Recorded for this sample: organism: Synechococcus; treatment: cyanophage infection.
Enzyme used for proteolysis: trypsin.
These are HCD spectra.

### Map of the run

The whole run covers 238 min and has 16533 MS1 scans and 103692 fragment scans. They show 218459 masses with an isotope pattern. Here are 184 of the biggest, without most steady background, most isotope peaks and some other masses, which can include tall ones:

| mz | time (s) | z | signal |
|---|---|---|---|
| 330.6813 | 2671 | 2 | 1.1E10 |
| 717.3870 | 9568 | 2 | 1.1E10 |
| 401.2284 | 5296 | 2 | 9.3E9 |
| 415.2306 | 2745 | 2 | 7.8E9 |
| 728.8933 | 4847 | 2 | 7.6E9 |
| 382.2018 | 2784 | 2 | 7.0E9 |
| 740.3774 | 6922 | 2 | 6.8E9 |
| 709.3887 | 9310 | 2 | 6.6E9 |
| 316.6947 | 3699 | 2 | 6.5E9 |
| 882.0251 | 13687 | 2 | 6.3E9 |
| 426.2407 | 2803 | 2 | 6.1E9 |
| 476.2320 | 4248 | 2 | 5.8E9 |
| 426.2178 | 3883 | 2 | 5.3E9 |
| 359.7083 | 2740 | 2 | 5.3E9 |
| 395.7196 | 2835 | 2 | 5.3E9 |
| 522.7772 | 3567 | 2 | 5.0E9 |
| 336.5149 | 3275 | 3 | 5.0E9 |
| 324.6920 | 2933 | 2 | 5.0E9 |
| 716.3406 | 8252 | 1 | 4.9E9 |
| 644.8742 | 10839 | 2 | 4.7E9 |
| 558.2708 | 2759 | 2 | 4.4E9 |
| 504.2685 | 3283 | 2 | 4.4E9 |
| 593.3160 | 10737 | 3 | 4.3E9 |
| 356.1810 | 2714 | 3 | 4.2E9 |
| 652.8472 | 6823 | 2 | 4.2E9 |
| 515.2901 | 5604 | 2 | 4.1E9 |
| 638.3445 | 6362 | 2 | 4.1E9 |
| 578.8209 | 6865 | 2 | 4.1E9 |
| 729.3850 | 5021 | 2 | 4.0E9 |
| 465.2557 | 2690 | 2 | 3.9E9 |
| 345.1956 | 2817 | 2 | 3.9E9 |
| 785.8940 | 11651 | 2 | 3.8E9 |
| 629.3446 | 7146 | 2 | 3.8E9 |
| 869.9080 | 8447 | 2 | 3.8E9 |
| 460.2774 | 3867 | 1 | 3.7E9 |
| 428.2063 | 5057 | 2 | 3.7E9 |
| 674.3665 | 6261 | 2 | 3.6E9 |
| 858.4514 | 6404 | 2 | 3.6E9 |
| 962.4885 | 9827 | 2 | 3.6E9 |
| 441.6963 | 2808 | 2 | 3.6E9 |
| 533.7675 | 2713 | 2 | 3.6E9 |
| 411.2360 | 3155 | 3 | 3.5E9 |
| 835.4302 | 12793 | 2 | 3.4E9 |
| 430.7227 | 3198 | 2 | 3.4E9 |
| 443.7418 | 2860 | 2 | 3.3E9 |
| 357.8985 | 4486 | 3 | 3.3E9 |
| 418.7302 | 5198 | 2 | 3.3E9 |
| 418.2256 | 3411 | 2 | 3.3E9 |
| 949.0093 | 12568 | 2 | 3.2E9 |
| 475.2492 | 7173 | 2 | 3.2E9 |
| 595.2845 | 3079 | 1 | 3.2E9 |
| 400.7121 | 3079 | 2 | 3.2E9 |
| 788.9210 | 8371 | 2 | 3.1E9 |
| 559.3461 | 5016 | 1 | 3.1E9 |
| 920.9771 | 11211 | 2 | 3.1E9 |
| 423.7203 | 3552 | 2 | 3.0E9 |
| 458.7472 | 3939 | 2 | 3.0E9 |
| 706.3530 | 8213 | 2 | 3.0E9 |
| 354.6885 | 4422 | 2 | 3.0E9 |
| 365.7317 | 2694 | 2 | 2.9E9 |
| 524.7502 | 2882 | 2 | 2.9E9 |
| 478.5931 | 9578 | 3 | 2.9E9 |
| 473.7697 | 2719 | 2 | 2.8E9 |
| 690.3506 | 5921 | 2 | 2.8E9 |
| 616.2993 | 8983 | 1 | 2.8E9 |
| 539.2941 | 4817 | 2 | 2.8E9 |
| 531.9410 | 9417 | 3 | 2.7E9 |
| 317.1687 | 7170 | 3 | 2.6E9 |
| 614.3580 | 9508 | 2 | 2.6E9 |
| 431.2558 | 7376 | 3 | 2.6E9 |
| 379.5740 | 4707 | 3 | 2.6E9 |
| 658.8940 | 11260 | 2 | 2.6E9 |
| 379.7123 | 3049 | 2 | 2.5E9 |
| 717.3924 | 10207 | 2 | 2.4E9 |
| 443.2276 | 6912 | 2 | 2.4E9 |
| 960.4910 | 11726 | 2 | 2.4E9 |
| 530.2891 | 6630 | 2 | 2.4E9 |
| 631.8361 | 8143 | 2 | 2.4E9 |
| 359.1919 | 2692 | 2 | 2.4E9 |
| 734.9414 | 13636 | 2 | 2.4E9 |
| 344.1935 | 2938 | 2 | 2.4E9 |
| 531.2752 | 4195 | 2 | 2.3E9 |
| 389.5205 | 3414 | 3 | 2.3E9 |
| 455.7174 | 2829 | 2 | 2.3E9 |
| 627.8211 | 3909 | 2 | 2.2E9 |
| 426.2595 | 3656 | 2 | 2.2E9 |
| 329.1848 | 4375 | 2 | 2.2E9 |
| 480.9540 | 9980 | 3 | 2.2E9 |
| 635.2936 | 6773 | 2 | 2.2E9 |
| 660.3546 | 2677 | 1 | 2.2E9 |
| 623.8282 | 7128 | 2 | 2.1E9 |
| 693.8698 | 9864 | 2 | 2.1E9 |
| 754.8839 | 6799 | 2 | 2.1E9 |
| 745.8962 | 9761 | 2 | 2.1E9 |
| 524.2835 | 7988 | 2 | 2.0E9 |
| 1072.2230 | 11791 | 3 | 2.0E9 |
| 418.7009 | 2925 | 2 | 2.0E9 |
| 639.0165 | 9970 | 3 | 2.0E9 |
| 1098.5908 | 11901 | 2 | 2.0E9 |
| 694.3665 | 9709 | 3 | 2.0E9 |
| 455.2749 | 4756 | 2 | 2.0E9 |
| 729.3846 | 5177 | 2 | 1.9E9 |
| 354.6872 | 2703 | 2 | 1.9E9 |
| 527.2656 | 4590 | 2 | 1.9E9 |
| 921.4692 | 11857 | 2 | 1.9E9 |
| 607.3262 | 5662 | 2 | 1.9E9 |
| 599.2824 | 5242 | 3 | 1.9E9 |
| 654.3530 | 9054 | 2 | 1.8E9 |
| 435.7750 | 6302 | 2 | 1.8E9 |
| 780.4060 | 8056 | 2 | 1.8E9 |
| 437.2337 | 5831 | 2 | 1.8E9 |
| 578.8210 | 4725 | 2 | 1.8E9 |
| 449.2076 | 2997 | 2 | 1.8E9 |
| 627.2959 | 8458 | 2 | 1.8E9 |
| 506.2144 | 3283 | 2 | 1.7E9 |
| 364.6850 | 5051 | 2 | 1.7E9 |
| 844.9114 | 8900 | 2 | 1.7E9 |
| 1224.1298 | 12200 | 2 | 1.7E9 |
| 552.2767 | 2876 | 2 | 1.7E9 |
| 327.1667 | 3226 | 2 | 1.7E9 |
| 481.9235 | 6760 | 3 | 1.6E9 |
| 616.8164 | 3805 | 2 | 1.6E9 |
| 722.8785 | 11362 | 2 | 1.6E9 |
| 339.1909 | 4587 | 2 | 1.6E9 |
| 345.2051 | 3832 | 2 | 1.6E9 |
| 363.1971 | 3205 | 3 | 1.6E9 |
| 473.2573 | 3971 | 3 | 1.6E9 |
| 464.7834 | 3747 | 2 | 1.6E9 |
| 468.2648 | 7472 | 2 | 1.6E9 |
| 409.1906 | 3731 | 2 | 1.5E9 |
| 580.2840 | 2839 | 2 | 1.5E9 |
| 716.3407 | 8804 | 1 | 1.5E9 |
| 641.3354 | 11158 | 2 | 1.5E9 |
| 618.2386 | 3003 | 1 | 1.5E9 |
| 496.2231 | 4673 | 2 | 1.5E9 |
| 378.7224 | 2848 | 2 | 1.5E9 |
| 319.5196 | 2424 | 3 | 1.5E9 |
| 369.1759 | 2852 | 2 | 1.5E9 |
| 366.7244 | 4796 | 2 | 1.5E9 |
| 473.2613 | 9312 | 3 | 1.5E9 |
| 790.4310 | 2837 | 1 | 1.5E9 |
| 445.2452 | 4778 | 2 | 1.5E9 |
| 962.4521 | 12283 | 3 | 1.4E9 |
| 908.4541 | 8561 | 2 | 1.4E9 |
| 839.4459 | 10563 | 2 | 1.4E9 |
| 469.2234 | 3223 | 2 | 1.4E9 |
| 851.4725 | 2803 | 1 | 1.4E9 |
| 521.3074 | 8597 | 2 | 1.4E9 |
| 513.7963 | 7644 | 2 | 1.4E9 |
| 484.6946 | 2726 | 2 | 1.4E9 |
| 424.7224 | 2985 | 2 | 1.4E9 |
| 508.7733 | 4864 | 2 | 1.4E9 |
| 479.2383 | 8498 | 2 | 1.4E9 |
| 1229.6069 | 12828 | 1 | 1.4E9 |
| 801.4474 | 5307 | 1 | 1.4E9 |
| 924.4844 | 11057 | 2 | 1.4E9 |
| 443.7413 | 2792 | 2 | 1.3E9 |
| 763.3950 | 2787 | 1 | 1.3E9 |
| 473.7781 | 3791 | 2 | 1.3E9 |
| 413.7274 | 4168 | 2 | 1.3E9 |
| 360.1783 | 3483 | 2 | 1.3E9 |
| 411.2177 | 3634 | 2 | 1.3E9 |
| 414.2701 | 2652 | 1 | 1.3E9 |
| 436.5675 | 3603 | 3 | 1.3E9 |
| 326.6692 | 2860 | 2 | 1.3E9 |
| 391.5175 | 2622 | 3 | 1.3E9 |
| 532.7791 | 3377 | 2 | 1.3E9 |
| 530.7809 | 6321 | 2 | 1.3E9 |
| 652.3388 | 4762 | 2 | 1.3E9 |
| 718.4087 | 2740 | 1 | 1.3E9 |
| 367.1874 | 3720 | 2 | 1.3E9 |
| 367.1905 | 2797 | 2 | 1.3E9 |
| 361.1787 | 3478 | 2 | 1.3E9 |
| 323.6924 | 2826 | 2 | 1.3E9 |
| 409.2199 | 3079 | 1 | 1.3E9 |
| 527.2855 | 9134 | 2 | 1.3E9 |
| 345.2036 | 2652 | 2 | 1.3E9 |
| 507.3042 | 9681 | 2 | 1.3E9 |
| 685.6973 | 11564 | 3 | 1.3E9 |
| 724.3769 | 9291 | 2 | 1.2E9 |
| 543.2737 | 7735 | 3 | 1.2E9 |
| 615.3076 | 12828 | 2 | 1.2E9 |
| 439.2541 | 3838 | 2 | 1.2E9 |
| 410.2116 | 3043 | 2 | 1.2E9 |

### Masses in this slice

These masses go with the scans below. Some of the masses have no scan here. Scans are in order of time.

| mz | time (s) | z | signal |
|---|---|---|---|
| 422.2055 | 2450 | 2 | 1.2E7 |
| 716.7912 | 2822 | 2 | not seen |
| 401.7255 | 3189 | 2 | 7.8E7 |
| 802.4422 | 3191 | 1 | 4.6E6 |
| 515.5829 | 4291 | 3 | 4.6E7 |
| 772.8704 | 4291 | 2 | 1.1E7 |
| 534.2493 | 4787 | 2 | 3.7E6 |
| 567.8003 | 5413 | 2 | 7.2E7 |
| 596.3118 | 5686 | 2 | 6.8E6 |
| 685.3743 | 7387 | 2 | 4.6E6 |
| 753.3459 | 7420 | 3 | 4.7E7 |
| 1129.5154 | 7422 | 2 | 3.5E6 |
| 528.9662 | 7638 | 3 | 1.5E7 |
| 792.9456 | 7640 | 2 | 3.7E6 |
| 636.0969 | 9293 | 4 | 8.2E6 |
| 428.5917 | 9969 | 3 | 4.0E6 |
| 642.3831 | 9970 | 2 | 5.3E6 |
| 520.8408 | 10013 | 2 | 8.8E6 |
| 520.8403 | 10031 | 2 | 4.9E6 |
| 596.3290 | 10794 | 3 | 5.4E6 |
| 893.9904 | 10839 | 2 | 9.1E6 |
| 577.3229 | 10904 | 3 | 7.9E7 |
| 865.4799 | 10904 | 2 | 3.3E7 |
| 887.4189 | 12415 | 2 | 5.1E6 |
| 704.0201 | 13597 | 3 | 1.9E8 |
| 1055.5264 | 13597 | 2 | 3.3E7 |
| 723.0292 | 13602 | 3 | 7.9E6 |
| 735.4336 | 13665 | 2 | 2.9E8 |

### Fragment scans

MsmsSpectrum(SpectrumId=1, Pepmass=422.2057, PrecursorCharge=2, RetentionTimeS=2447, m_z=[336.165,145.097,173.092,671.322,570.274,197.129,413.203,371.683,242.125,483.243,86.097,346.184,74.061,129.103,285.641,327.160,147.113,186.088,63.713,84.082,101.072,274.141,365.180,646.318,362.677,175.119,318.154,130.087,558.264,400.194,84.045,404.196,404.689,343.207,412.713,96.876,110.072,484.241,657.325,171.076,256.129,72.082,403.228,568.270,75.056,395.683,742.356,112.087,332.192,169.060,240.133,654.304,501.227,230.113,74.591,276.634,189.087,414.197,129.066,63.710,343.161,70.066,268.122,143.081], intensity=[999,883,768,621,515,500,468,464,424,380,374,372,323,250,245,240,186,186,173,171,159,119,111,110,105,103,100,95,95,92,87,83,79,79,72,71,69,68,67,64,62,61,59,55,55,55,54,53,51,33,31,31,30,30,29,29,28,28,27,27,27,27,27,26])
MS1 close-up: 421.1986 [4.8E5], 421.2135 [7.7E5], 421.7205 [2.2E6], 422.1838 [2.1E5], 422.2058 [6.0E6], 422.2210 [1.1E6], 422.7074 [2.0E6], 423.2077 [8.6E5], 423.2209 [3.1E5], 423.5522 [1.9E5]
Explained peaks:
175.119 y1 +R
346.184 y3 +GN
483.243 y4 +H
242.125 y4++
570.274 y5 +S
285.641 y5++
671.322 y6 +T
336.165 y6++
742.356 y7 +A
371.683 y7++
173.092 b2 +TA
274.141 b3 +T
276.634 y5-H2O++
327.160 y6-H2O++
362.677 y7-H2O++
256.129 b3-H2O
343.161 b4-H2O
74.061 a1
145.097 a2
413.203 parent-H2O++
171.076 internal-TS-H2O
189.087 internal-TS
110.072 immonium H
112.087 immonium R-NH3
Putative peptide: TATSHGNR (prob. 0.99)

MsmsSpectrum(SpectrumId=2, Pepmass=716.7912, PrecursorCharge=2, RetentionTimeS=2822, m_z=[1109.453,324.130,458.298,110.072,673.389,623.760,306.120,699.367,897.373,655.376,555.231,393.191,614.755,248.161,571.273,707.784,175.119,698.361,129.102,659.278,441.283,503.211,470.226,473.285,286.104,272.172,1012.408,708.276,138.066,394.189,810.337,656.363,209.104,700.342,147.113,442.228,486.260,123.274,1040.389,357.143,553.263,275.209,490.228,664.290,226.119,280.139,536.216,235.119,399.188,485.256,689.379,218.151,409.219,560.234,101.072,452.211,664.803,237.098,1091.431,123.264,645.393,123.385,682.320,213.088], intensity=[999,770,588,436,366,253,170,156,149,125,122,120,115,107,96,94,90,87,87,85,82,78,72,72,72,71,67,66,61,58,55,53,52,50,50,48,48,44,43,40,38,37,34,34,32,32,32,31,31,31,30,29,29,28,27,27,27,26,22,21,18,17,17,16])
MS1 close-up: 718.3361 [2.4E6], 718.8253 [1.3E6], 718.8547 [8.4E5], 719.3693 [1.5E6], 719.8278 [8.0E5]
Explained peaks:
175.119 y1 +R
393.191 y3 +SM
810.337 y8
897.373 y9 +S
1012.408 y10 +D
1109.453 y11 +P
555.231 y11++
623.760 y12++ +H
659.278 y13++ +A
324.130 b3 +DAH
536.216 b5 +PD
1040.389 b11
614.755 y12-H2O++
306.120 b3-H2O
707.784 parent-H2O++
708.276 parent-NH3++
209.104 internal-AH
213.088 internal-PD
235.119 internal-HP
357.143 internal-PDSG
110.072 immonium H
Putative peptide: DAHPDSGGSTDSMR (prob. 0.99)

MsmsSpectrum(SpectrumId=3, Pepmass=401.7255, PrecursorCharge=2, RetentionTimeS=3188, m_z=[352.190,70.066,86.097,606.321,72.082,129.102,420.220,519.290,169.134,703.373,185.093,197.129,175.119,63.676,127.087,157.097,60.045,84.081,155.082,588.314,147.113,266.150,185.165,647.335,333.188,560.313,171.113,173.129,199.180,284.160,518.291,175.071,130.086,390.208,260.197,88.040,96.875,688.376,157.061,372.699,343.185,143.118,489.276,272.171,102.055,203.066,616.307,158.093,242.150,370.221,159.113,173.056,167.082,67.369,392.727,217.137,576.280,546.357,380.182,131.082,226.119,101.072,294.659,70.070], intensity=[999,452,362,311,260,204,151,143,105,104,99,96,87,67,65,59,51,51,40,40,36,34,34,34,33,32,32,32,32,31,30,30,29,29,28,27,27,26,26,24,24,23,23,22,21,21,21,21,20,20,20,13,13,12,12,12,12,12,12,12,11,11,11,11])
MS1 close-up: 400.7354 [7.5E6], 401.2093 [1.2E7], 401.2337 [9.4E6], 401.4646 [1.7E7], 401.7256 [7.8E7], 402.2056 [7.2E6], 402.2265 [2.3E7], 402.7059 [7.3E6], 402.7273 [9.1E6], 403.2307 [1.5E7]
Explained peaks:
175.119 y1 +R
333.188 y3 +GT
420.220 y4 +S
519.290 y5 +V
606.321 y6 +S
703.373 y7 +P
352.190 y7++
197.129 b2 +VP
284.160 b3 +S
158.093 y1-NH3
588.314 y6-H2O
294.659 y6-H2O++
343.185 y7-H2O++
266.150 b3-H2O
169.134 a2
157.097 internal-PS-CO
167.082 internal-PS-H2O
185.093 internal-PS
60.045 immonium S
70.066 immonium P
72.082 immonium V
Putative peptide: VPSVSGTR (prob. 0.99)

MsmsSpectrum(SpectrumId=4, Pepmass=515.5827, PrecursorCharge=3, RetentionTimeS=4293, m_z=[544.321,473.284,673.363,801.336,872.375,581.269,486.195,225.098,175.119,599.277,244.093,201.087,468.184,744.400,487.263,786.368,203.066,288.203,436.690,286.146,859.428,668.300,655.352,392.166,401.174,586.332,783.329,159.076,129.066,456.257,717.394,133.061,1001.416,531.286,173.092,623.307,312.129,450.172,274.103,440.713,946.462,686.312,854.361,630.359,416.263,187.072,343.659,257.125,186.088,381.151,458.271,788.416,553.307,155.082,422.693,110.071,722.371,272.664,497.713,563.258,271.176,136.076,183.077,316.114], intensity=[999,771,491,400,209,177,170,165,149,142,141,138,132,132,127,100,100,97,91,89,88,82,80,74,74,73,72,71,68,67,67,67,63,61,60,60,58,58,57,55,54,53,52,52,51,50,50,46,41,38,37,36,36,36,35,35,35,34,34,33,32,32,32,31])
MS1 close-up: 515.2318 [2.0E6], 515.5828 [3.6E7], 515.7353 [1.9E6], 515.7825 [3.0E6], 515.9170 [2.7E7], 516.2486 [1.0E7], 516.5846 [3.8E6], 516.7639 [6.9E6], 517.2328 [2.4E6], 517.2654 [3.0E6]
Explained peaks:
175.119 y1 +R
288.203 y2 +I
416.263 y3 +Q
473.284 y4 +G
544.321 y5 +A
272.664 y5++
673.363 y6 +E
744.400 y7 +A
859.428 y8 +D
946.462 y9 +S
225.098 b2 +SH
312.129 b3 +S
486.195 b5 +SS
599.277 b6 +I
686.312 b7 +S
343.659 b7++
801.336 b8 +D
401.174 b8++
872.375 b9 +A
436.690 b9++
1001.416 b10 +E
271.176 y2-NH3
456.257 y4-NH3
655.352 y6-H2O
381.151 b4-H2O
468.184 b5-H2O
581.269 b6-H2O
668.300 b7-H2O
783.329 b8-H2O
392.166 b8-H2O++
854.361 b9-H2O
129.066 internal-AG
159.076 internal-DA-CO
173.092 internal-AE-CO
183.077 internal-AE-H2O
186.088 internal-GQ
187.072 internal-DA
201.087 internal-AE
203.066 internal-SD
257.125 internal-AGQ
274.103 internal-SDA
316.114 internal-DAE
110.071 immonium H
Putative peptide: SHSSSISDAEAGQIR (prob. 0.98)

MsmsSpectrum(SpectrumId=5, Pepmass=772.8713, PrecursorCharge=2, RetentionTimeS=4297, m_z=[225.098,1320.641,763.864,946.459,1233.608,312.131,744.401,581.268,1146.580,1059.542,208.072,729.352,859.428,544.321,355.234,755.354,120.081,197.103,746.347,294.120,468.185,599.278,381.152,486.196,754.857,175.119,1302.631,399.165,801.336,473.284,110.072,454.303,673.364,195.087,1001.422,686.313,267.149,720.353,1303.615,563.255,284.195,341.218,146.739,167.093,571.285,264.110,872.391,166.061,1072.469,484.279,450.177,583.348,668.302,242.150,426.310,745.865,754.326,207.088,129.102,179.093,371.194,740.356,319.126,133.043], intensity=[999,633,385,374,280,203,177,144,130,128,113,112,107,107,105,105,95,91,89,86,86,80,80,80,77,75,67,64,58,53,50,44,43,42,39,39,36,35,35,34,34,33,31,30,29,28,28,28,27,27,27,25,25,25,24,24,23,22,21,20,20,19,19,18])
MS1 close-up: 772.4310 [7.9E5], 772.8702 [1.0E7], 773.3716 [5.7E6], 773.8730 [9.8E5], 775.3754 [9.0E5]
Same neutral mass as scan 4, in a different charge state and at about the same time. Shared peaks include scan 4's b10, y1, y4, y5, y6, y7, y8 and y9.
Explained peaks:
175.119 y1 +R
473.284 y4 +GQI
544.321 y5 +A
673.364 y6 +E
744.401 y7 +A
859.428 y8 +D
946.459 y9 +S
1059.542 y10 +I
1146.580 y11 +S
1233.608 y12 +S
1320.641 y13 +S
729.352 y14++ +H
225.098 b2 +SH
312.131 b3 +S
399.165 b4 +S
486.196 b5 +S
599.278 b6 +I
686.313 b7 +S
801.336 b8 +D
1001.422 b10 +AE
1302.631 y13-H2O
1303.615 y13-NH3
720.353 y14-H2O++
207.088 b2-H2O
294.120 b3-H2O
381.152 b4-H2O
468.185 b5-H2O
581.268 b6-H2O
668.302 b7-H2O
197.103 a2
571.285 a6
763.864 parent-H2O++
242.150 internal-QI
110.072 immonium H
Putative peptide: SHSSSISDAEAGQIR (prob. 0.99)

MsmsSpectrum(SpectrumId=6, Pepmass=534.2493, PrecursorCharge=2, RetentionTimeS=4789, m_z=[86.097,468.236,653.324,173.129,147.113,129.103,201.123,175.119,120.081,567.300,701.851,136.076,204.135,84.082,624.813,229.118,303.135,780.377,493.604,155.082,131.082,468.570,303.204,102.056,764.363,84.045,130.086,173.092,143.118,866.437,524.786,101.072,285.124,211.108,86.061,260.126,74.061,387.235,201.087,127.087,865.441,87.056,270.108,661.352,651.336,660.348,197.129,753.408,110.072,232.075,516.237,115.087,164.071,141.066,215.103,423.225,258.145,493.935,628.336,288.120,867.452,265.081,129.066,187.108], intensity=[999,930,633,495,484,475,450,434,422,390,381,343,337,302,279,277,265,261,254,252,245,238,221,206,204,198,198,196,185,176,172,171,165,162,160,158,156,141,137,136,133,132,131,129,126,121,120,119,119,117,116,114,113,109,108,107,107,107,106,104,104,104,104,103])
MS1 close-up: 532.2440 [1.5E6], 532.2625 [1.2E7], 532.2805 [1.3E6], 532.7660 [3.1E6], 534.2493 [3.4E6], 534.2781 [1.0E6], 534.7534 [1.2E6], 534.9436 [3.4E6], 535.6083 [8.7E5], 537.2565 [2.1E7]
Explained peaks:
147.113 y1 +K
423.225 y3 +FE
651.336 y5 +VE
780.377 y6 +E
288.120 b2 +[+57.0215]-TE
129.103 y1-H2O
130.086 y1-NH3
258.145 y2-H2O
270.108 b2-H2O
131.082 a1
260.126 a2
74.061 immonium T
84.045 immonium E-H2O
84.082 immonium K-NH3
102.056 immonium E
120.081 immonium F
Putative peptide: [+57.0215]-TEEVEFEK (prob. 0.70); else anything else (prob. 0.30)

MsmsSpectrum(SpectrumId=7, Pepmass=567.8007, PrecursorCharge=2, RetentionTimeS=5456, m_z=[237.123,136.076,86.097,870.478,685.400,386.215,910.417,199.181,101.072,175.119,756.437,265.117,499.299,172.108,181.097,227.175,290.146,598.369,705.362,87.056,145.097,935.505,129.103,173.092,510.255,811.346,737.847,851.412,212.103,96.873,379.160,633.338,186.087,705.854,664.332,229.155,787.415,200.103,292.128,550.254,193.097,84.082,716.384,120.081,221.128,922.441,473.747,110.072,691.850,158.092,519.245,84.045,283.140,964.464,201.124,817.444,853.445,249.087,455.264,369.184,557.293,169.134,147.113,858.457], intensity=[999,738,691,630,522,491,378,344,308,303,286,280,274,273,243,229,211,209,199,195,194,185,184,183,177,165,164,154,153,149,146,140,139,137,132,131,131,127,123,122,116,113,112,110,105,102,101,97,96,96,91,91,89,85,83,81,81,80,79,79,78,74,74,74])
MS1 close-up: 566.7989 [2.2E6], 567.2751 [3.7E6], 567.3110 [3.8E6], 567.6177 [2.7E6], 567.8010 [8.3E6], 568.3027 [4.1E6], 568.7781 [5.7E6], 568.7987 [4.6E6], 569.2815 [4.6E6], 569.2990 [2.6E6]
Explained peaks:
175.119 y1 +R
386.215 y3 +PN
499.299 y4 +I
598.369 y5 +V
685.400 y6 +S
756.437 y7 +A
870.478 y8 +N
265.117 b2 +TY
379.160 b3 +N
158.092 y1-NH3
369.184 y3-NH3
853.445 y8-NH3
237.123 a2
186.087 internal-NA
212.103 internal-PN
86.097 immonium L/I
87.056 immonium N
136.076 immonium Y
Putative peptide: TYNASVIPNR (prob. 0.99)

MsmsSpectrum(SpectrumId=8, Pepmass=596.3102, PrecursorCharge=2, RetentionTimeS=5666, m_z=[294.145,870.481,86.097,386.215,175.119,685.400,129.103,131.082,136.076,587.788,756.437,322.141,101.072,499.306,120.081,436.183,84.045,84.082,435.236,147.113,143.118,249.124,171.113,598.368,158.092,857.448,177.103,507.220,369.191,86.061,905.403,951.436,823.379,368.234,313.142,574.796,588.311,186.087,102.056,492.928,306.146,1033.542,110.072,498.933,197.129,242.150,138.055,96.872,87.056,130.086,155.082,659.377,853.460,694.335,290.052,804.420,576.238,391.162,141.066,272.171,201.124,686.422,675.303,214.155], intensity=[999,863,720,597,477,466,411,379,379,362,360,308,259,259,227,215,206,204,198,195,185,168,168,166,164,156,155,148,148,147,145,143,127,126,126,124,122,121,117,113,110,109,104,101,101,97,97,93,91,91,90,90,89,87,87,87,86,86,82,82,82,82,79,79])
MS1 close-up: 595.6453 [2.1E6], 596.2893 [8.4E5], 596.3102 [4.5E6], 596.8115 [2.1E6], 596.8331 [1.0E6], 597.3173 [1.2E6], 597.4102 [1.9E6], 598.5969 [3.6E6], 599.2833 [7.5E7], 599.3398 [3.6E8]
Against scan 7, the neutral mass is about 57.02 Da heavier. Recurring here: scan 7's y1, y3, y5, y6, y7 and y8. Shifted by that mass: that scan's b2 to 322.141, b3 to 436.183.
Explained peaks:
175.119 y1 +R
386.215 y3 +PN
598.368 y5 +VI
685.400 y6 +S
756.437 y7 +A
870.481 y8 +N
1033.542 y9 +Y
322.141 b2 +[+57.0215]-TY
436.183 b3 +N
507.220 b4 +A
158.092 y1-NH3
369.191 y3-NH3
853.460 y8-NH3
576.238 b5-H2O
131.082 a1
294.145 a2
186.087 internal-NA
86.097 immonium L/I
87.056 immonium N
136.076 immonium Y
Putative peptide: [+57.0215]-TYNASVIPNR (prob. 0.85); else anything else (prob. 0.15)

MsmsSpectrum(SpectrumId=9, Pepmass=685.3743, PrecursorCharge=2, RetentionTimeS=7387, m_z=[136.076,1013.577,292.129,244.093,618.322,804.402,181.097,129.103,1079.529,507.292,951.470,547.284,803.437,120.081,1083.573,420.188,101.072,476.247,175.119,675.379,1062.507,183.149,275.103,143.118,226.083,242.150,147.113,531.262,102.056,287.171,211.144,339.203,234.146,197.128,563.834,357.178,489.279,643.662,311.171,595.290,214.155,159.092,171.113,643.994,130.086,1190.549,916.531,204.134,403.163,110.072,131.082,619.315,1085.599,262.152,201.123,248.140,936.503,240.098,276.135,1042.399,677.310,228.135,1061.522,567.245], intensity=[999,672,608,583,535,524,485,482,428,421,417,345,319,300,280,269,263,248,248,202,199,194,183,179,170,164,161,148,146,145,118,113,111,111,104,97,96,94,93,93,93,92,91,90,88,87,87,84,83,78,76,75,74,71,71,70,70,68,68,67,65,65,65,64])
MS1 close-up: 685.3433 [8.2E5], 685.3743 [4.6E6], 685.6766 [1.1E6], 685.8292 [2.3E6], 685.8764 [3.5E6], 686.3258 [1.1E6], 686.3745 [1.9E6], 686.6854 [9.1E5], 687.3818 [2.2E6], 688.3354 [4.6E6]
Explained peaks:
175.119 y1 +R
262.152 y2 +S
489.279 y4 +QV
675.379 y6 +SV
803.437 y7 +Q
916.531 y8 +I
1013.577 y9 +P
507.292 y9++
563.834 y10++ +L
244.093 b2 +EN
357.178 b3 +L
226.083 b2-H2O
102.056 a1
339.203 internal-PIQ
101.072 immonium Q
Putative peptide: ENLPIQSVQVSR (prob. 0.99)
Apparently also in the isolation window: YQQFWAAGNASK, 2+, precursor 685.83. Ions: y1 147.113, y2 234.146, b2 292.129, b3 420.188, y5 476.247, y6 547.284, y7 618.322, y8 804.402, y9 951.470, y10 1079.529

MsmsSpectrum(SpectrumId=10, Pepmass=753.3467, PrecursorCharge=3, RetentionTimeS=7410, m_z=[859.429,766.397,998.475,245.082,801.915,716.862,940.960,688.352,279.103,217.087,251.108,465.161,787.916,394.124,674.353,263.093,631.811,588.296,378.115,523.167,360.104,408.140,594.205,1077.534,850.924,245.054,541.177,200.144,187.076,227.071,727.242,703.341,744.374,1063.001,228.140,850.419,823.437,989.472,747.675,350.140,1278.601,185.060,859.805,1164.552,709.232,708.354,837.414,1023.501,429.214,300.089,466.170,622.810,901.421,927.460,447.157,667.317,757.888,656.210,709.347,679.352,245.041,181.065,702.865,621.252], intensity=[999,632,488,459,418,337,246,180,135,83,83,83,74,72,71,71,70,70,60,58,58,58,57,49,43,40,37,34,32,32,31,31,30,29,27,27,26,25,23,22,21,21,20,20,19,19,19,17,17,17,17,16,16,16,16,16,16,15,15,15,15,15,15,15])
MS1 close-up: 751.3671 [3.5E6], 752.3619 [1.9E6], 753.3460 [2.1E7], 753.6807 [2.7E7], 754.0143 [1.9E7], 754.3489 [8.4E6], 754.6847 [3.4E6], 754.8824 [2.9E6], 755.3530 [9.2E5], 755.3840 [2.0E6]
Explained peaks:
378.115 y3 +DED
541.177 y4 +Y
656.210 y5 +D
727.242 y6 +A
588.296 b10++
631.811 b11++ +S
688.352 b12++ +L
716.862 b13++ +G
766.397 b14++ +V
801.915 b15++ +A
859.429 b16++ +D
940.960 b17++ +Y
998.475 b18++ +D
1063.001 b19++ +E
360.104 y3-H2O
523.167 y4-H2O
709.232 y6-H2O
622.810 b11-H2O++
679.352 b12-H2O++
708.354 b13-NH3++
757.888 b14-NH3++
850.419 b16-H2O++
850.924 b16-NH3++
989.472 b18-H2O++
747.675 parent-NH3+++
394.124 internal-DYD
408.140 internal-YDE
465.161 internal-ADYD
Putative peptide: RSTPSRPTYESLGVADYDED (prob. 0.99)

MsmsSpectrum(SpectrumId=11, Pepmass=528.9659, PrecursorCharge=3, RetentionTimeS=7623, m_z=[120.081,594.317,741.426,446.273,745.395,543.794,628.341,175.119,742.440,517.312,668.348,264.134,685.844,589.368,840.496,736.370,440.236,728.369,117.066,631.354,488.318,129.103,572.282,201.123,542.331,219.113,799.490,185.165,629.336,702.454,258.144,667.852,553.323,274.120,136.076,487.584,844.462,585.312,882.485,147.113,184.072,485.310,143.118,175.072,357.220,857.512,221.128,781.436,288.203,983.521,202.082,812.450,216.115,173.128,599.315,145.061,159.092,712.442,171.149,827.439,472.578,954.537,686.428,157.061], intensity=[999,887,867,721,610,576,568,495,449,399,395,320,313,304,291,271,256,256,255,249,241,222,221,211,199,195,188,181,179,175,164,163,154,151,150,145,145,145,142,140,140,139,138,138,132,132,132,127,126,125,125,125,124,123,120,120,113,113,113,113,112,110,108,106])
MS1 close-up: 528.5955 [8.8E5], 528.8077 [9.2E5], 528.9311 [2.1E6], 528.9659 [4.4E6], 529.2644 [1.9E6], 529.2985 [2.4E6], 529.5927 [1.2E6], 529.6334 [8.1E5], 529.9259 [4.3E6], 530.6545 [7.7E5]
Explained peaks:
175.119 y1 +R
446.273 y4 +GIT
517.312 y5 +A
631.354 y6 +N
745.395 y7 +N
844.462 y8 +V
145.061 b2 +SG
628.341 b6
741.426 b7 +L
840.496 b8 +V
954.537 b9 +N
728.369 y7-NH3
827.439 y8-NH3
117.066 a2
Putative peptide: SGRLDVLVNNAGITR (prob. 0.99)

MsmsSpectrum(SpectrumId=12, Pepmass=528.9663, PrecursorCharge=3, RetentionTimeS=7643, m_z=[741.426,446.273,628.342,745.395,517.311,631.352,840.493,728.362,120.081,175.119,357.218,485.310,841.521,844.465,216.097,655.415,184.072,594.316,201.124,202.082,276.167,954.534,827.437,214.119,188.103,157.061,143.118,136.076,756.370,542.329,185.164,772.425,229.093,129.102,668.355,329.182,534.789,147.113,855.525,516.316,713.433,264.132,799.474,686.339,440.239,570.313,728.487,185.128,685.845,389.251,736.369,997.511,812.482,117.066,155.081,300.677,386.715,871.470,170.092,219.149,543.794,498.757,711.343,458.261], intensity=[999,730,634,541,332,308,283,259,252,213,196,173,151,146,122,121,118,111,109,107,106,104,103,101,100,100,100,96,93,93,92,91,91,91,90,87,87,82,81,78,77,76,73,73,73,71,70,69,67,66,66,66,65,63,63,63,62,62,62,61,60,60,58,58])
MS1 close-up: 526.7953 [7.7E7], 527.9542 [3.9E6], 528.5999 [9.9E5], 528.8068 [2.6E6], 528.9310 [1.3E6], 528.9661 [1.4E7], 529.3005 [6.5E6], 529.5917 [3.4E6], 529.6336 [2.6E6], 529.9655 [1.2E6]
The same precursor as scan 11 and at about the same time. The peaks in common include that scan's b8, b9, y1, y4, y5, y6, y7 and y8.
Explained peaks:
175.119 y1 +R
276.167 y2 +T
389.251 y3 +I
446.273 y4 +G
517.311 y5 +A
631.352 y6 +N
745.395 y7 +N
844.465 y8 +V
628.342 b6
741.426 b7 +L
840.493 b8 +V
954.534 b9 +N
534.789 b10++ +N
570.313 b11++ +A
728.362 y7-NH3
827.437 y8-NH3
117.066 a2
713.433 a7
214.119 internal-VN
229.093 internal-NN
Putative peptide: SGRLDVLVNNAGITR (prob. 0.99)

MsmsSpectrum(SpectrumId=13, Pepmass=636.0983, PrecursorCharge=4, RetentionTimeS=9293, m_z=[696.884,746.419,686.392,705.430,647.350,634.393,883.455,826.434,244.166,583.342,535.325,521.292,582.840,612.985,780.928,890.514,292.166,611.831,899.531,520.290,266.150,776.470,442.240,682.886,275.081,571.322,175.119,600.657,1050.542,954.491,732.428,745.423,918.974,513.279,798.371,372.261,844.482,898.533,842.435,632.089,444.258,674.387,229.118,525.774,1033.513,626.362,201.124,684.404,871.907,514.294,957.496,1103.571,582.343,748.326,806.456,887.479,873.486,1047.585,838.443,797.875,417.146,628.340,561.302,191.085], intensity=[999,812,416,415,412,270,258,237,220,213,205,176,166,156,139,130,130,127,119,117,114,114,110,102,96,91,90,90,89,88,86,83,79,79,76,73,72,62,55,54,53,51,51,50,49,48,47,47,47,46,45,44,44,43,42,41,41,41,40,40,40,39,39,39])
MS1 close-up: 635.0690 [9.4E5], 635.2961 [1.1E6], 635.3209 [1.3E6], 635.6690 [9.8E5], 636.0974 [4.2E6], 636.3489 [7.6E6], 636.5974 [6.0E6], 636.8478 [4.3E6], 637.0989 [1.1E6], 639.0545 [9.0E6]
Explained peaks:
244.166 y2 +PK
372.261 y3 +K
535.325 y4 +Y
634.393 y5 +V
705.430 y6 +A
776.470 y7 +A
890.514 y8 +N
1050.542 y9 +C[+57.0215]
525.774 y9++
442.240 b4
513.279 b5 +A
626.362 b6 +L
838.443 b8 +PD
611.831 b11++ +RLD
647.350 b12++ +A
696.884 b13++ +V
746.419 b14++ +V
826.434 b15++ +C[+57.0215]
883.455 b16++ +N
918.974 b17++ +A
612.985 b17+++
954.491 b18++ +A
873.486 y8-NH3
1033.513 y9-NH3
201.124 internal-LD-CO
229.118 internal-LD
275.081 internal-C[+57.0215]N
292.166 internal-YK
Putative peptide: RAVDALPDRLDAVVC[+57.0215]NAAVYKPK (prob. 0.99)

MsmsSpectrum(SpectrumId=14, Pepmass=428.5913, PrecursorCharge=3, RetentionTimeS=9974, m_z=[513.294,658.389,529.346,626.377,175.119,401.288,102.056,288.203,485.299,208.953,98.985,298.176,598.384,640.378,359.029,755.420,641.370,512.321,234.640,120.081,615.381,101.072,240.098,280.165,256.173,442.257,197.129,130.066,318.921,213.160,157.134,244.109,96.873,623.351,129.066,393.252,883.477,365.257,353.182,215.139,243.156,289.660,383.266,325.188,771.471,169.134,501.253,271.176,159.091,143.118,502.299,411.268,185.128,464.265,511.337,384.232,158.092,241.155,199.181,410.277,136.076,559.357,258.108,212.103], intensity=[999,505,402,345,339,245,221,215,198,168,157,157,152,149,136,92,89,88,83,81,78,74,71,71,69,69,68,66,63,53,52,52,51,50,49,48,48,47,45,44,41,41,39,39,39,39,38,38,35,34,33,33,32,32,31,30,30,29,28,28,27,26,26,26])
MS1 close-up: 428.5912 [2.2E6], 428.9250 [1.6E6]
Explained peaks:
175.119 y1 +R
288.203 y2 +L
401.288 y3 +L
529.346 y4 +Q
658.389 y5 +E
771.471 y6 +L
513.294 b4
626.377 b5 +L
755.420 b6 +E
883.477 b7 +Q
158.092 y1-NH3
271.176 y2-NH3
511.337 y4-H2O
512.321 y4-NH3
640.378 y5-H2O
485.299 a4
240.098 internal-EQ-H2O
258.108 internal-EQ
101.072 immonium Q
102.056 immonium E
Putative peptide: ARRELEQLLR (prob. 0.90); else ARREIEQLLR (prob. 0.10)

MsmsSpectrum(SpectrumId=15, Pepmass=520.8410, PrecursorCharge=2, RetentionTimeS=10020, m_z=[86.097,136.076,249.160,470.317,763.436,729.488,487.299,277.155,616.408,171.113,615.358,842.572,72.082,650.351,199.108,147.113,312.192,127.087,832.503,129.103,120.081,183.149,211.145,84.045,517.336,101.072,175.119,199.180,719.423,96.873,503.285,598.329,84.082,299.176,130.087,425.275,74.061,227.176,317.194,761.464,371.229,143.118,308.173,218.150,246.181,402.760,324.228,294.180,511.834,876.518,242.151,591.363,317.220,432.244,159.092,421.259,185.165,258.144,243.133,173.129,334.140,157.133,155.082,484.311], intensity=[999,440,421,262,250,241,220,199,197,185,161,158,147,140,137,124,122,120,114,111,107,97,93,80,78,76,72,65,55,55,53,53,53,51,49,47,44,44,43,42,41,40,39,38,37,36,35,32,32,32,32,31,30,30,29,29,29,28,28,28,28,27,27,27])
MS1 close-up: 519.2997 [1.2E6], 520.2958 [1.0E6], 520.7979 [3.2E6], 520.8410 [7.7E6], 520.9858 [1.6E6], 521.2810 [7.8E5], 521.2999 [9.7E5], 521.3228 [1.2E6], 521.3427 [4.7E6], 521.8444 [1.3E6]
Explained peaks:
147.113 y1 +K
246.181 y2 +V
517.336 y5 +SAL
616.408 y6 +V
729.488 y7 +L
842.572 y8 +L
470.317 y9++ +P
199.108 b2 +TP
312.192 b3 +L
425.275 b4 +L
129.103 y1-H2O
130.087 y1-NH3
294.180 b3-H2O
74.061 a1
171.113 a2
511.834 parent-H2O++
183.149 internal-PL-CO
199.180 internal-LL-CO
211.145 internal-PL
227.176 internal-LL
258.144 internal-VSA
324.228 internal-PLL
371.229 internal-LVSA
72.082 immonium V
84.082 immonium K-NH3
86.097 immonium L/I
Putative peptide: TPLLVSALVK (prob. 0.99)
Apparently also in the isolation window: YLLFADVAK, 2+, precursor 520.30. Ions: y2 218.150, b2 277.155, y3 317.220, y4 432.244, y5 503.285, y6 650.351, y7 763.436, y8 876.518

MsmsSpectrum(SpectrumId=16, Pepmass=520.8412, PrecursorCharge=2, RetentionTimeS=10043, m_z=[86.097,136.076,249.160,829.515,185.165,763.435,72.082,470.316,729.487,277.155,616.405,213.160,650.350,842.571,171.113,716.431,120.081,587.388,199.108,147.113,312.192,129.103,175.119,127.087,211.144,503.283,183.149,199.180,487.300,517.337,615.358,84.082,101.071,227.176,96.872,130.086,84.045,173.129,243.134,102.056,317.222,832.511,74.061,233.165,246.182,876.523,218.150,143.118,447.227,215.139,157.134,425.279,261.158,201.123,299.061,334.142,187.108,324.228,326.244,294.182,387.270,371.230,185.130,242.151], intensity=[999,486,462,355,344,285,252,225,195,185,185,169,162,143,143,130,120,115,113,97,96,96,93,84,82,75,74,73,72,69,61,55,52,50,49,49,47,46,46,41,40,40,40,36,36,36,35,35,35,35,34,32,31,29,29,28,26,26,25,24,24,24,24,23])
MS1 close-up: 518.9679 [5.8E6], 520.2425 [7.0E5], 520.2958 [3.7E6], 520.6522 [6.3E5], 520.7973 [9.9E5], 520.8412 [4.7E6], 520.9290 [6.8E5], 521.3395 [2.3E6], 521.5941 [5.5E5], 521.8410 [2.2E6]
The same precursor as scan 15 and at about the same time. Shared peaks include that scan's b4, y1, y2, y5, y6, y7, y8 and y9++.
Explained peaks:
147.113 y1 +K
246.182 y2 +V
517.337 y5 +SAL
616.405 y6 +V
729.487 y7 +L
842.571 y8 +L
470.316 y9++ +P
199.108 b2 +TP
312.192 b3 +L
425.279 b4 +L
129.103 y1-H2O
130.086 y1-NH3
294.182 b3-H2O
74.061 a1
171.113 a2
324.228 internal-PLL
326.244 internal-LLV
371.230 internal-LVSA
72.082 immonium V
84.082 immonium K-NH3
86.097 immonium L/I
Putative peptide: TPLLVSALVK (prob. 0.99)
Apparently also in the isolation window: YLLFADVAK, 2+, precursor 520.30. Ions: y2 218.150, b2 277.155, y5 503.283, y6 650.350, y7 763.435, y8 876.523

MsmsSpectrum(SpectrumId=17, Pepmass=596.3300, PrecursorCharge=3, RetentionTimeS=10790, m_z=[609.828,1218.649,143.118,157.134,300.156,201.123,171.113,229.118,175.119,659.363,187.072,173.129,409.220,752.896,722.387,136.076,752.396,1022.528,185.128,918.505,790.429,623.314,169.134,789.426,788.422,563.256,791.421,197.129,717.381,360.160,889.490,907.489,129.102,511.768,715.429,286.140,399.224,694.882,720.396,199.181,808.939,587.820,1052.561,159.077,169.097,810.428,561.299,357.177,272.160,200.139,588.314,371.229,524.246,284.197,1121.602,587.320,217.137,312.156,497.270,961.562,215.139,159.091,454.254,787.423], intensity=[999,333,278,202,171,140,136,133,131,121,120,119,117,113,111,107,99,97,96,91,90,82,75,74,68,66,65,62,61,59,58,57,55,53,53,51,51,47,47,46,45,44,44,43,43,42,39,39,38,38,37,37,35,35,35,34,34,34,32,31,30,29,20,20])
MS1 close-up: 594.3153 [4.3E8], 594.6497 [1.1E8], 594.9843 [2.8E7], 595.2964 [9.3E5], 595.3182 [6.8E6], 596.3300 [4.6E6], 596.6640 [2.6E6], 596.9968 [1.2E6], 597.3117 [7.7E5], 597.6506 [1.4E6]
Explained peaks:
175.119 y1 +R
409.220 y3 +FS
524.246 y4 +D
623.314 y5 +V
312.156 y5++
722.387 y6 +V
907.489 y7 +K[+57.0215]
454.254 y7++
1022.528 y8 +D
511.768 y8++
1121.602 y9 +V
561.299 y9++
1218.649 y10 +P
609.828 y10++
659.363 y11++ +V
694.882 y12++ +A
752.396 y13++ +D
808.939 y14++ +I
171.113 b2 +GL
284.197 b3 +I
399.224 b4 +D
889.490 y7-H2O
143.118 a2
371.229 a4
159.077 internal-DA-CO
169.134 internal-VP-CO
187.072 internal-DA
197.129 internal-VP
201.123 internal-ID-CO
229.118 internal-ID
286.140 internal-DAV
300.156 internal-IDA
497.270 internal-PVDK[+57.0215]
752.896 y13++ isotope
Putative peptide: GLIDAVPVDK[+57.0215]VVDFSR (prob. 0.90)

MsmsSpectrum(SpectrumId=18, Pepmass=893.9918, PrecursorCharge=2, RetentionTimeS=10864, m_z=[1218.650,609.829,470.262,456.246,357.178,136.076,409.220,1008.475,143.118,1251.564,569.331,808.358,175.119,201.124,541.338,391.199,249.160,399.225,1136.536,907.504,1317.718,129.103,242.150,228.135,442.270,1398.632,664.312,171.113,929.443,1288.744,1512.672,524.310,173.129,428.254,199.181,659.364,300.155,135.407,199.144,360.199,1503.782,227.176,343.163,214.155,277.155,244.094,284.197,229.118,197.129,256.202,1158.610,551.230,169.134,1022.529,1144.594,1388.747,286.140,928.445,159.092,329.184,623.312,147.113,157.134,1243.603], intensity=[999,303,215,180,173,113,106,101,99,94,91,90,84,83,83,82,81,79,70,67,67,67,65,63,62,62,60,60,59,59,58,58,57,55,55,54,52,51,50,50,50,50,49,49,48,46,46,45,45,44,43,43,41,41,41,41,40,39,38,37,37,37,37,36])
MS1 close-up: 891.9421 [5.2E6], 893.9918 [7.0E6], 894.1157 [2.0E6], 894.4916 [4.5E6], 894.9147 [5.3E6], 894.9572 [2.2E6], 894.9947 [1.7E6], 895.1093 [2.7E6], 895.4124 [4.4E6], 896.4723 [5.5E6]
The same neutral mass as scan 17, in a different charge state. The peaks in common include scan 17's y1, y3, y5, y7, y8, y10, y10++ and y11++.
Explained peaks:
175.119 y1 +R
409.220 y3 +FS
623.312 y5 +VD
907.504 y7 +K[+57.0215]V
1022.529 y8 +D
1218.650 y10 +PV
609.829 y10++
1317.718 y11 +V
659.364 y11++
1388.747 y12 +A
1503.782 y13 +D
171.113 b2 +GL
284.197 b3 +I
399.225 b4 +D
470.262 b5 +A
569.331 b6 +V
143.118 a2
256.202 a3
442.270 a5
541.338 a6
169.134 internal-VP-CO
197.129 internal-VP
199.144 internal-VV
199.181 internal-LI-CO
201.124 internal-ID-CO
227.176 internal-LI
229.118 internal-ID
286.140 internal-DAV
300.155 internal-IDA
Putative peptide: GLIDAVPVDK[+57.0215]VVDFSR (prob. 0.70); else anything else (prob. 0.30)

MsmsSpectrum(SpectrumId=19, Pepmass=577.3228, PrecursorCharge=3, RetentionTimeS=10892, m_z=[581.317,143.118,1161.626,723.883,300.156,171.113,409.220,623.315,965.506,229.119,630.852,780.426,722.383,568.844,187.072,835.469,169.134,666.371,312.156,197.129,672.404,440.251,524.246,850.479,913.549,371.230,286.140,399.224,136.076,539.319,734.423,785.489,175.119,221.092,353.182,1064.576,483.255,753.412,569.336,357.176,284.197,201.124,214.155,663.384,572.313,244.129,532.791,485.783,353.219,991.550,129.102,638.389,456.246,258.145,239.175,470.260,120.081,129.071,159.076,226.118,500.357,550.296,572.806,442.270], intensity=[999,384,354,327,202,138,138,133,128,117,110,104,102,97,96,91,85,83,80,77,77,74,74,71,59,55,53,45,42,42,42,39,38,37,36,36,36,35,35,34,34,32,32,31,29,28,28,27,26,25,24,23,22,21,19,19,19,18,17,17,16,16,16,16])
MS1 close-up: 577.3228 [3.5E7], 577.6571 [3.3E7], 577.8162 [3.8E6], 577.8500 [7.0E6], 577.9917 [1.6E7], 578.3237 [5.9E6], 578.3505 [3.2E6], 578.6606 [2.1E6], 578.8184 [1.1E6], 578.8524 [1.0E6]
Against scan 17, the neutral mass is about 57.02 Da lighter. Shared peaks include scan 17's b2, b3, b4, y1, y3, y4, y5 and y6. Shifted by that mass, divided by the ion's charge: scan 17's y7 to 850.479, y8 to 965.506, y8++ to 483.255, y9 to 1064.576, y9++ to 532.791.
Explained peaks:
175.119 y1 +R
409.220 y3 +FS
524.246 y4 +D
623.315 y5 +V
722.383 y6 +V
850.479 y7 +K
965.506 y8 +D
483.255 y8++
1064.576 y9 +V
532.791 y9++
1161.626 y10 +P
581.317 y10++
630.852 y11++ +V
723.883 y13++ +DA
780.426 y14++ +I
171.113 b2 +GL
284.197 b3 +I
399.224 b4 +D
470.260 b5 +A
353.182 y6-NH3++
572.313 y10-H2O++
572.806 y10-NH3++
991.550 b10-NH3
143.118 a2
371.230 a4
442.270 a5
159.076 internal-DA-CO
169.134 internal-VP-CO
187.072 internal-DA
197.129 internal-VP
201.124 internal-ID-CO
229.119 internal-ID
244.129 internal-DK
286.140 internal-DAV
300.156 internal-IDA
312.156 internal-PVD
440.251 internal-PVDK
539.319 internal-PVDKV
638.389 internal-PVDKVV
120.081 immonium F
Putative peptide: GLIDAVPVDKVVDFSR (prob. 0.99)

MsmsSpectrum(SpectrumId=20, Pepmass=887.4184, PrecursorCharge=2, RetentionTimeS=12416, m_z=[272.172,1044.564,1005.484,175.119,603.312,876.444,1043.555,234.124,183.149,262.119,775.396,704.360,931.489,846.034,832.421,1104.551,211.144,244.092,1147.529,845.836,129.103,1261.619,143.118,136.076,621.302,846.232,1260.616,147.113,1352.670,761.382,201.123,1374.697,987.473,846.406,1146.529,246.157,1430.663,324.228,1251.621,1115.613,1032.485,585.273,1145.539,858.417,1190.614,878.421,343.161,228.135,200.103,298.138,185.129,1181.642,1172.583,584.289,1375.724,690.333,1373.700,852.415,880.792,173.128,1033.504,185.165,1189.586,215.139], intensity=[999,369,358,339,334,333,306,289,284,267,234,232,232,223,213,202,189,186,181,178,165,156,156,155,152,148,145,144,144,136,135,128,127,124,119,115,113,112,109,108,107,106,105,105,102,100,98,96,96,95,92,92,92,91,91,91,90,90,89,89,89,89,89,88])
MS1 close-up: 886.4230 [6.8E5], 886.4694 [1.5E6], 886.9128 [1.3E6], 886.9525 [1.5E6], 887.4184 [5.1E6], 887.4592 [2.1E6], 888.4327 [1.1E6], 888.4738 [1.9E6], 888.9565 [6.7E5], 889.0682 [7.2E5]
Explained peaks:
175.119 y1 +R
272.172 y2 +P
621.302 y5 +FSD
1145.539 y9
1430.663 y12 +N[+0.9840]GI
244.092 b2 +QD
343.161 b3 +V
Putative peptide: QDVN[+0.9840]GIETFFFSDPR selected as M+1 (prob. 0.55); else anything else (prob. 0.45)

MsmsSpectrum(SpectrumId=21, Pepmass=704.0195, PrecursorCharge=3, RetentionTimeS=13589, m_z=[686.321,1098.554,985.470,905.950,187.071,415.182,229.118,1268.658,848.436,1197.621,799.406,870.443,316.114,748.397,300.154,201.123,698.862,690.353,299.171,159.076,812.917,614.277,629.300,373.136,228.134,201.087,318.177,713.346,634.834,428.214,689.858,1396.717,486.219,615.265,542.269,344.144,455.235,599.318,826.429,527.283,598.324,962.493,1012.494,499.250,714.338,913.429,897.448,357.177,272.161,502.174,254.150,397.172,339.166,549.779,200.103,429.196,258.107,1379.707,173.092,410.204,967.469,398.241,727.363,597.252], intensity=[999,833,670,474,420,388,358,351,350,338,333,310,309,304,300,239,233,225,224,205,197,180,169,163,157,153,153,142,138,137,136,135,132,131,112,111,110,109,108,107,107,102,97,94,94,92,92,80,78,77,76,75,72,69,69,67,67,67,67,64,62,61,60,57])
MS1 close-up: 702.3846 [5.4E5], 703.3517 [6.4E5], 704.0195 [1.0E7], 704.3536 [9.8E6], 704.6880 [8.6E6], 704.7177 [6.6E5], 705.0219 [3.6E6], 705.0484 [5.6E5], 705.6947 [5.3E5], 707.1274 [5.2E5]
Explained peaks:
318.177 y4
455.235 y5 +H
542.269 y6 +S
629.300 y7 +S
686.321 y8 +G
799.406 y9 +I
870.443 y10 +A
985.470 y11 +D
1098.554 y12 +I
549.779 y12++
1197.621 y13 +V
599.318 y13++
1268.658 y14 +A
634.834 y14++
1396.717 y15 +Q
698.862 y15++
748.397 y16++ +V
812.917 y17++ +E
848.436 y18++ +A
905.950 y19++ +D
962.493 y20++ +I
187.071 b2 +AD
300.154 b3 +I
415.182 b4 +D
486.219 b5 +A
615.265 b6 +E
913.429 b9 +VQA
1012.494 b10 +V
689.858 y15-H2O++
690.353 y15-NH3++
397.172 b4-H2O
597.252 b6-H2O
159.076 a2
272.161 a3
173.092 internal-AE-CO
200.103 internal-QA
201.087 internal-AE
201.123 internal-DI-CO
228.134 internal-VQ
229.118 internal-DI
299.171 internal-VQA
316.114 internal-DAE
339.166 internal-EVQ-H2O
344.144 internal-DID
357.177 internal-EVQ
398.241 internal-VQAV
428.214 internal-AEVQ
429.196 internal-IDAE
Putative peptide: ADIDAEVQAVIDAIGSSHGGGK (prob. 0.99)

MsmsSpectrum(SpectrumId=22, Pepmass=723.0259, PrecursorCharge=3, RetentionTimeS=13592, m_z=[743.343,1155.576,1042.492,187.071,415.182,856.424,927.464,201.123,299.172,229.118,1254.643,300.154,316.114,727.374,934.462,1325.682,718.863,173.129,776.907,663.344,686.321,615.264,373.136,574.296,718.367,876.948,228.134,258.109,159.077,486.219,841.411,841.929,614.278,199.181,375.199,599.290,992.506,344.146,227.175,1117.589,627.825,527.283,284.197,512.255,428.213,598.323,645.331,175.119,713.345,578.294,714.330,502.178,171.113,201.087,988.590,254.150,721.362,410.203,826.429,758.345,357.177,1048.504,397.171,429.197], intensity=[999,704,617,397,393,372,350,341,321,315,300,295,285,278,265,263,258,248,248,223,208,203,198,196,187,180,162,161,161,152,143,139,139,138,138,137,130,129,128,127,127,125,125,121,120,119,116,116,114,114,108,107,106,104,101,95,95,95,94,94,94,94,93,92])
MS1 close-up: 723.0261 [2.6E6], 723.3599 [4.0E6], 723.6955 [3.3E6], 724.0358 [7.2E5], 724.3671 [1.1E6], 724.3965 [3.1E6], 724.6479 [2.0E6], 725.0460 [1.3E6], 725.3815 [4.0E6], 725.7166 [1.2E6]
Explained peaks:
375.199 y4
512.255 y5 +H
599.290 y6 +S
686.321 y7 +S
743.343 y8 +G
856.424 y9 +I
927.464 y10 +A
1042.492 y11 +D
1155.576 y12 +I
578.294 y12++
1254.643 y13 +V
627.825 y13++
1325.682 y14 +A
663.344 y14++
727.374 y15++ +Q
776.907 y16++ +V
876.948 y18++ +AE
934.462 y19++ +D
187.071 b2 +AD
300.154 b3 +I
415.182 b4 +D
486.219 b5 +A
615.264 b6 +E
714.330 b7 +V
718.367 y15-H2O++
718.863 y15-NH3++
397.171 b4-H2O
159.077 a2
171.113 internal-AV
201.087 internal-AE
201.123 internal-DI-CO
228.134 internal-VQ
229.118 internal-DI
284.197 internal-AVI
299.172 internal-VQA
316.114 internal-DAE
344.146 internal-DID
357.177 internal-EVQ
428.213 internal-AEVQ
429.197 internal-IDAE
Putative peptide: ADIDAEVQAVIDAIGSSHGGGK[+57.0215] (prob. 0.35); else ADIDAEVQAVIDAIGSSH[+57.0215]GGGK (prob. 0.15); else anything else (prob. 0.50)

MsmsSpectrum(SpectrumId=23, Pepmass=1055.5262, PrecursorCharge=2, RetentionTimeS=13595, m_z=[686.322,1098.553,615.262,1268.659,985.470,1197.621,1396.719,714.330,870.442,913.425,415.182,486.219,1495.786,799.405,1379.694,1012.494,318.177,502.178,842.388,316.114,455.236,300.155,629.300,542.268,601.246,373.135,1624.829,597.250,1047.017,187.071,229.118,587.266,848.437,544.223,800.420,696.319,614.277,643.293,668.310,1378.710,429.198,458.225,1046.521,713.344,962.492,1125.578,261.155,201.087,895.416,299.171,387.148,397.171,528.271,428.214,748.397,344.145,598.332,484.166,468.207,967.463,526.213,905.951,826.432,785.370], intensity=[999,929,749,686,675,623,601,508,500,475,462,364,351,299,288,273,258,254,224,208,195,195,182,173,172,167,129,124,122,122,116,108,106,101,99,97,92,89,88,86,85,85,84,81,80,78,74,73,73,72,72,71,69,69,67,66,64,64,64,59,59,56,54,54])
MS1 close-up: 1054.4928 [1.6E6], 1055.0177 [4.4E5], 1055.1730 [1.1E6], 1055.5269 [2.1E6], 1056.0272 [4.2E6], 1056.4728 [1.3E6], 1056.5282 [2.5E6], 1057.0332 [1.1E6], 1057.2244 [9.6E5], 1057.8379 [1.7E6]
The same neutral mass as scan 21, in a different charge state and at about the same time. Shared peaks include scan 21's y12, y13, y14, y15, y16++, y18++, y19++ and y20++.
Explained peaks:
261.155 y3 +GGK
318.177 y4 +G
455.236 y5 +H
542.268 y6 +S
629.300 y7 +S
686.322 y8 +G
799.405 y9 +I
870.442 y10 +A
985.470 y11 +D
1098.553 y12 +I
1197.621 y13 +V
1268.659 y14 +A
1396.719 y15 +Q
1495.786 y16 +V
748.397 y16++
1624.829 y17 +E
848.437 y18++ +A
905.951 y19++ +D
962.492 y20++ +I
187.071 b2 +AD
300.155 b3 +I
415.182 b4 +D
486.219 b5 +A
615.262 b6 +E
714.330 b7 +V
842.388 b8 +Q
913.425 b9 +A
1012.494 b10 +V
1125.578 b11 +I
668.310 y8-H2O
967.463 y11-H2O
1378.710 y15-H2O
1379.694 y15-NH3
397.171 b4-H2O
468.207 b5-H2O
597.250 b6-H2O
696.319 b7-H2O
895.416 b9-H2O
458.225 a5
587.266 a6
1046.521 parent-H2O++
1047.017 parent-NH3++
201.087 internal-AE
229.118 internal-DI
299.171 internal-VQA
316.114 internal-DAE
344.145 internal-DID
428.214 internal-AEVQ
429.198 internal-IDAE
Putative peptide: ADIDAEVQAVIDAIGSSHGGGK (prob. 0.99)

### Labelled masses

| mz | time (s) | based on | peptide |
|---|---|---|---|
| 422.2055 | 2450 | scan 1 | TATSHGNR |
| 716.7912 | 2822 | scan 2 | DAHPDSGGSTDSMR |
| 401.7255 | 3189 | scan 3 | VPSVSGTR |
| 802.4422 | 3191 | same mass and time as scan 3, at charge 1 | VPSVSGTR |
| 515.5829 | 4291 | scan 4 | SHSSSISDAEAGQIR |
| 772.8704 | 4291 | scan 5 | SHSSSISDAEAGQIR |
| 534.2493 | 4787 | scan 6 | [+57.0215]-TEEVEFEK (uncertain) |
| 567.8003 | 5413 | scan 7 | TYNASVIPNR |
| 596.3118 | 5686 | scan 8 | [+57.0215]-TYNASVIPNR |
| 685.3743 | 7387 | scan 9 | ENLPIQSVQVSR |
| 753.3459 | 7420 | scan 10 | RSTPSRPTYESLGVADYDED |
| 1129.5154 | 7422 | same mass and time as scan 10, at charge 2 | RSTPSRPTYESLGVADYDED |
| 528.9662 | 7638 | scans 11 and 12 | SGRLDVLVNNAGITR |
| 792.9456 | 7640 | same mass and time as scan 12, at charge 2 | SGRLDVLVNNAGITR |
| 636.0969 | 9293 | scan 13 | RAVDALPDRLDAVVC[+57.0215]NAAVYKPK |
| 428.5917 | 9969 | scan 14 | ARRELEQLLR |
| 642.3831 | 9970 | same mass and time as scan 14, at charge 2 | ARRELEQLLR |
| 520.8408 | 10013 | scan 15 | TPLLVSALVK |
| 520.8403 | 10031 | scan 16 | TPLLVSALVK |
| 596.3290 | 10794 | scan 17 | GLIDAVPVDK[+57.0215]VVDFSR |
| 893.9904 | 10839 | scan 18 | GLIDAVPVDK[+57.0215]VVDFSR (uncertain) |
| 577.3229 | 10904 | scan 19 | GLIDAVPVDKVVDFSR |
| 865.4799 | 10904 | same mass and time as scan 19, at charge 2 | GLIDAVPVDKVVDFSR |
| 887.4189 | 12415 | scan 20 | QDVN[+0.9840]GIETFFFSDPR selected as M+1 (uncertain) |
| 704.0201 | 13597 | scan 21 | ADIDAEVQAVIDAIGSSHGGGK |
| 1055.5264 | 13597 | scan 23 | ADIDAEVQAVIDAIGSSHGGGK |
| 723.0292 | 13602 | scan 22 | ADIDAEVQAVIDAIGSSHGGGK[+57.0215] (only a guess) |
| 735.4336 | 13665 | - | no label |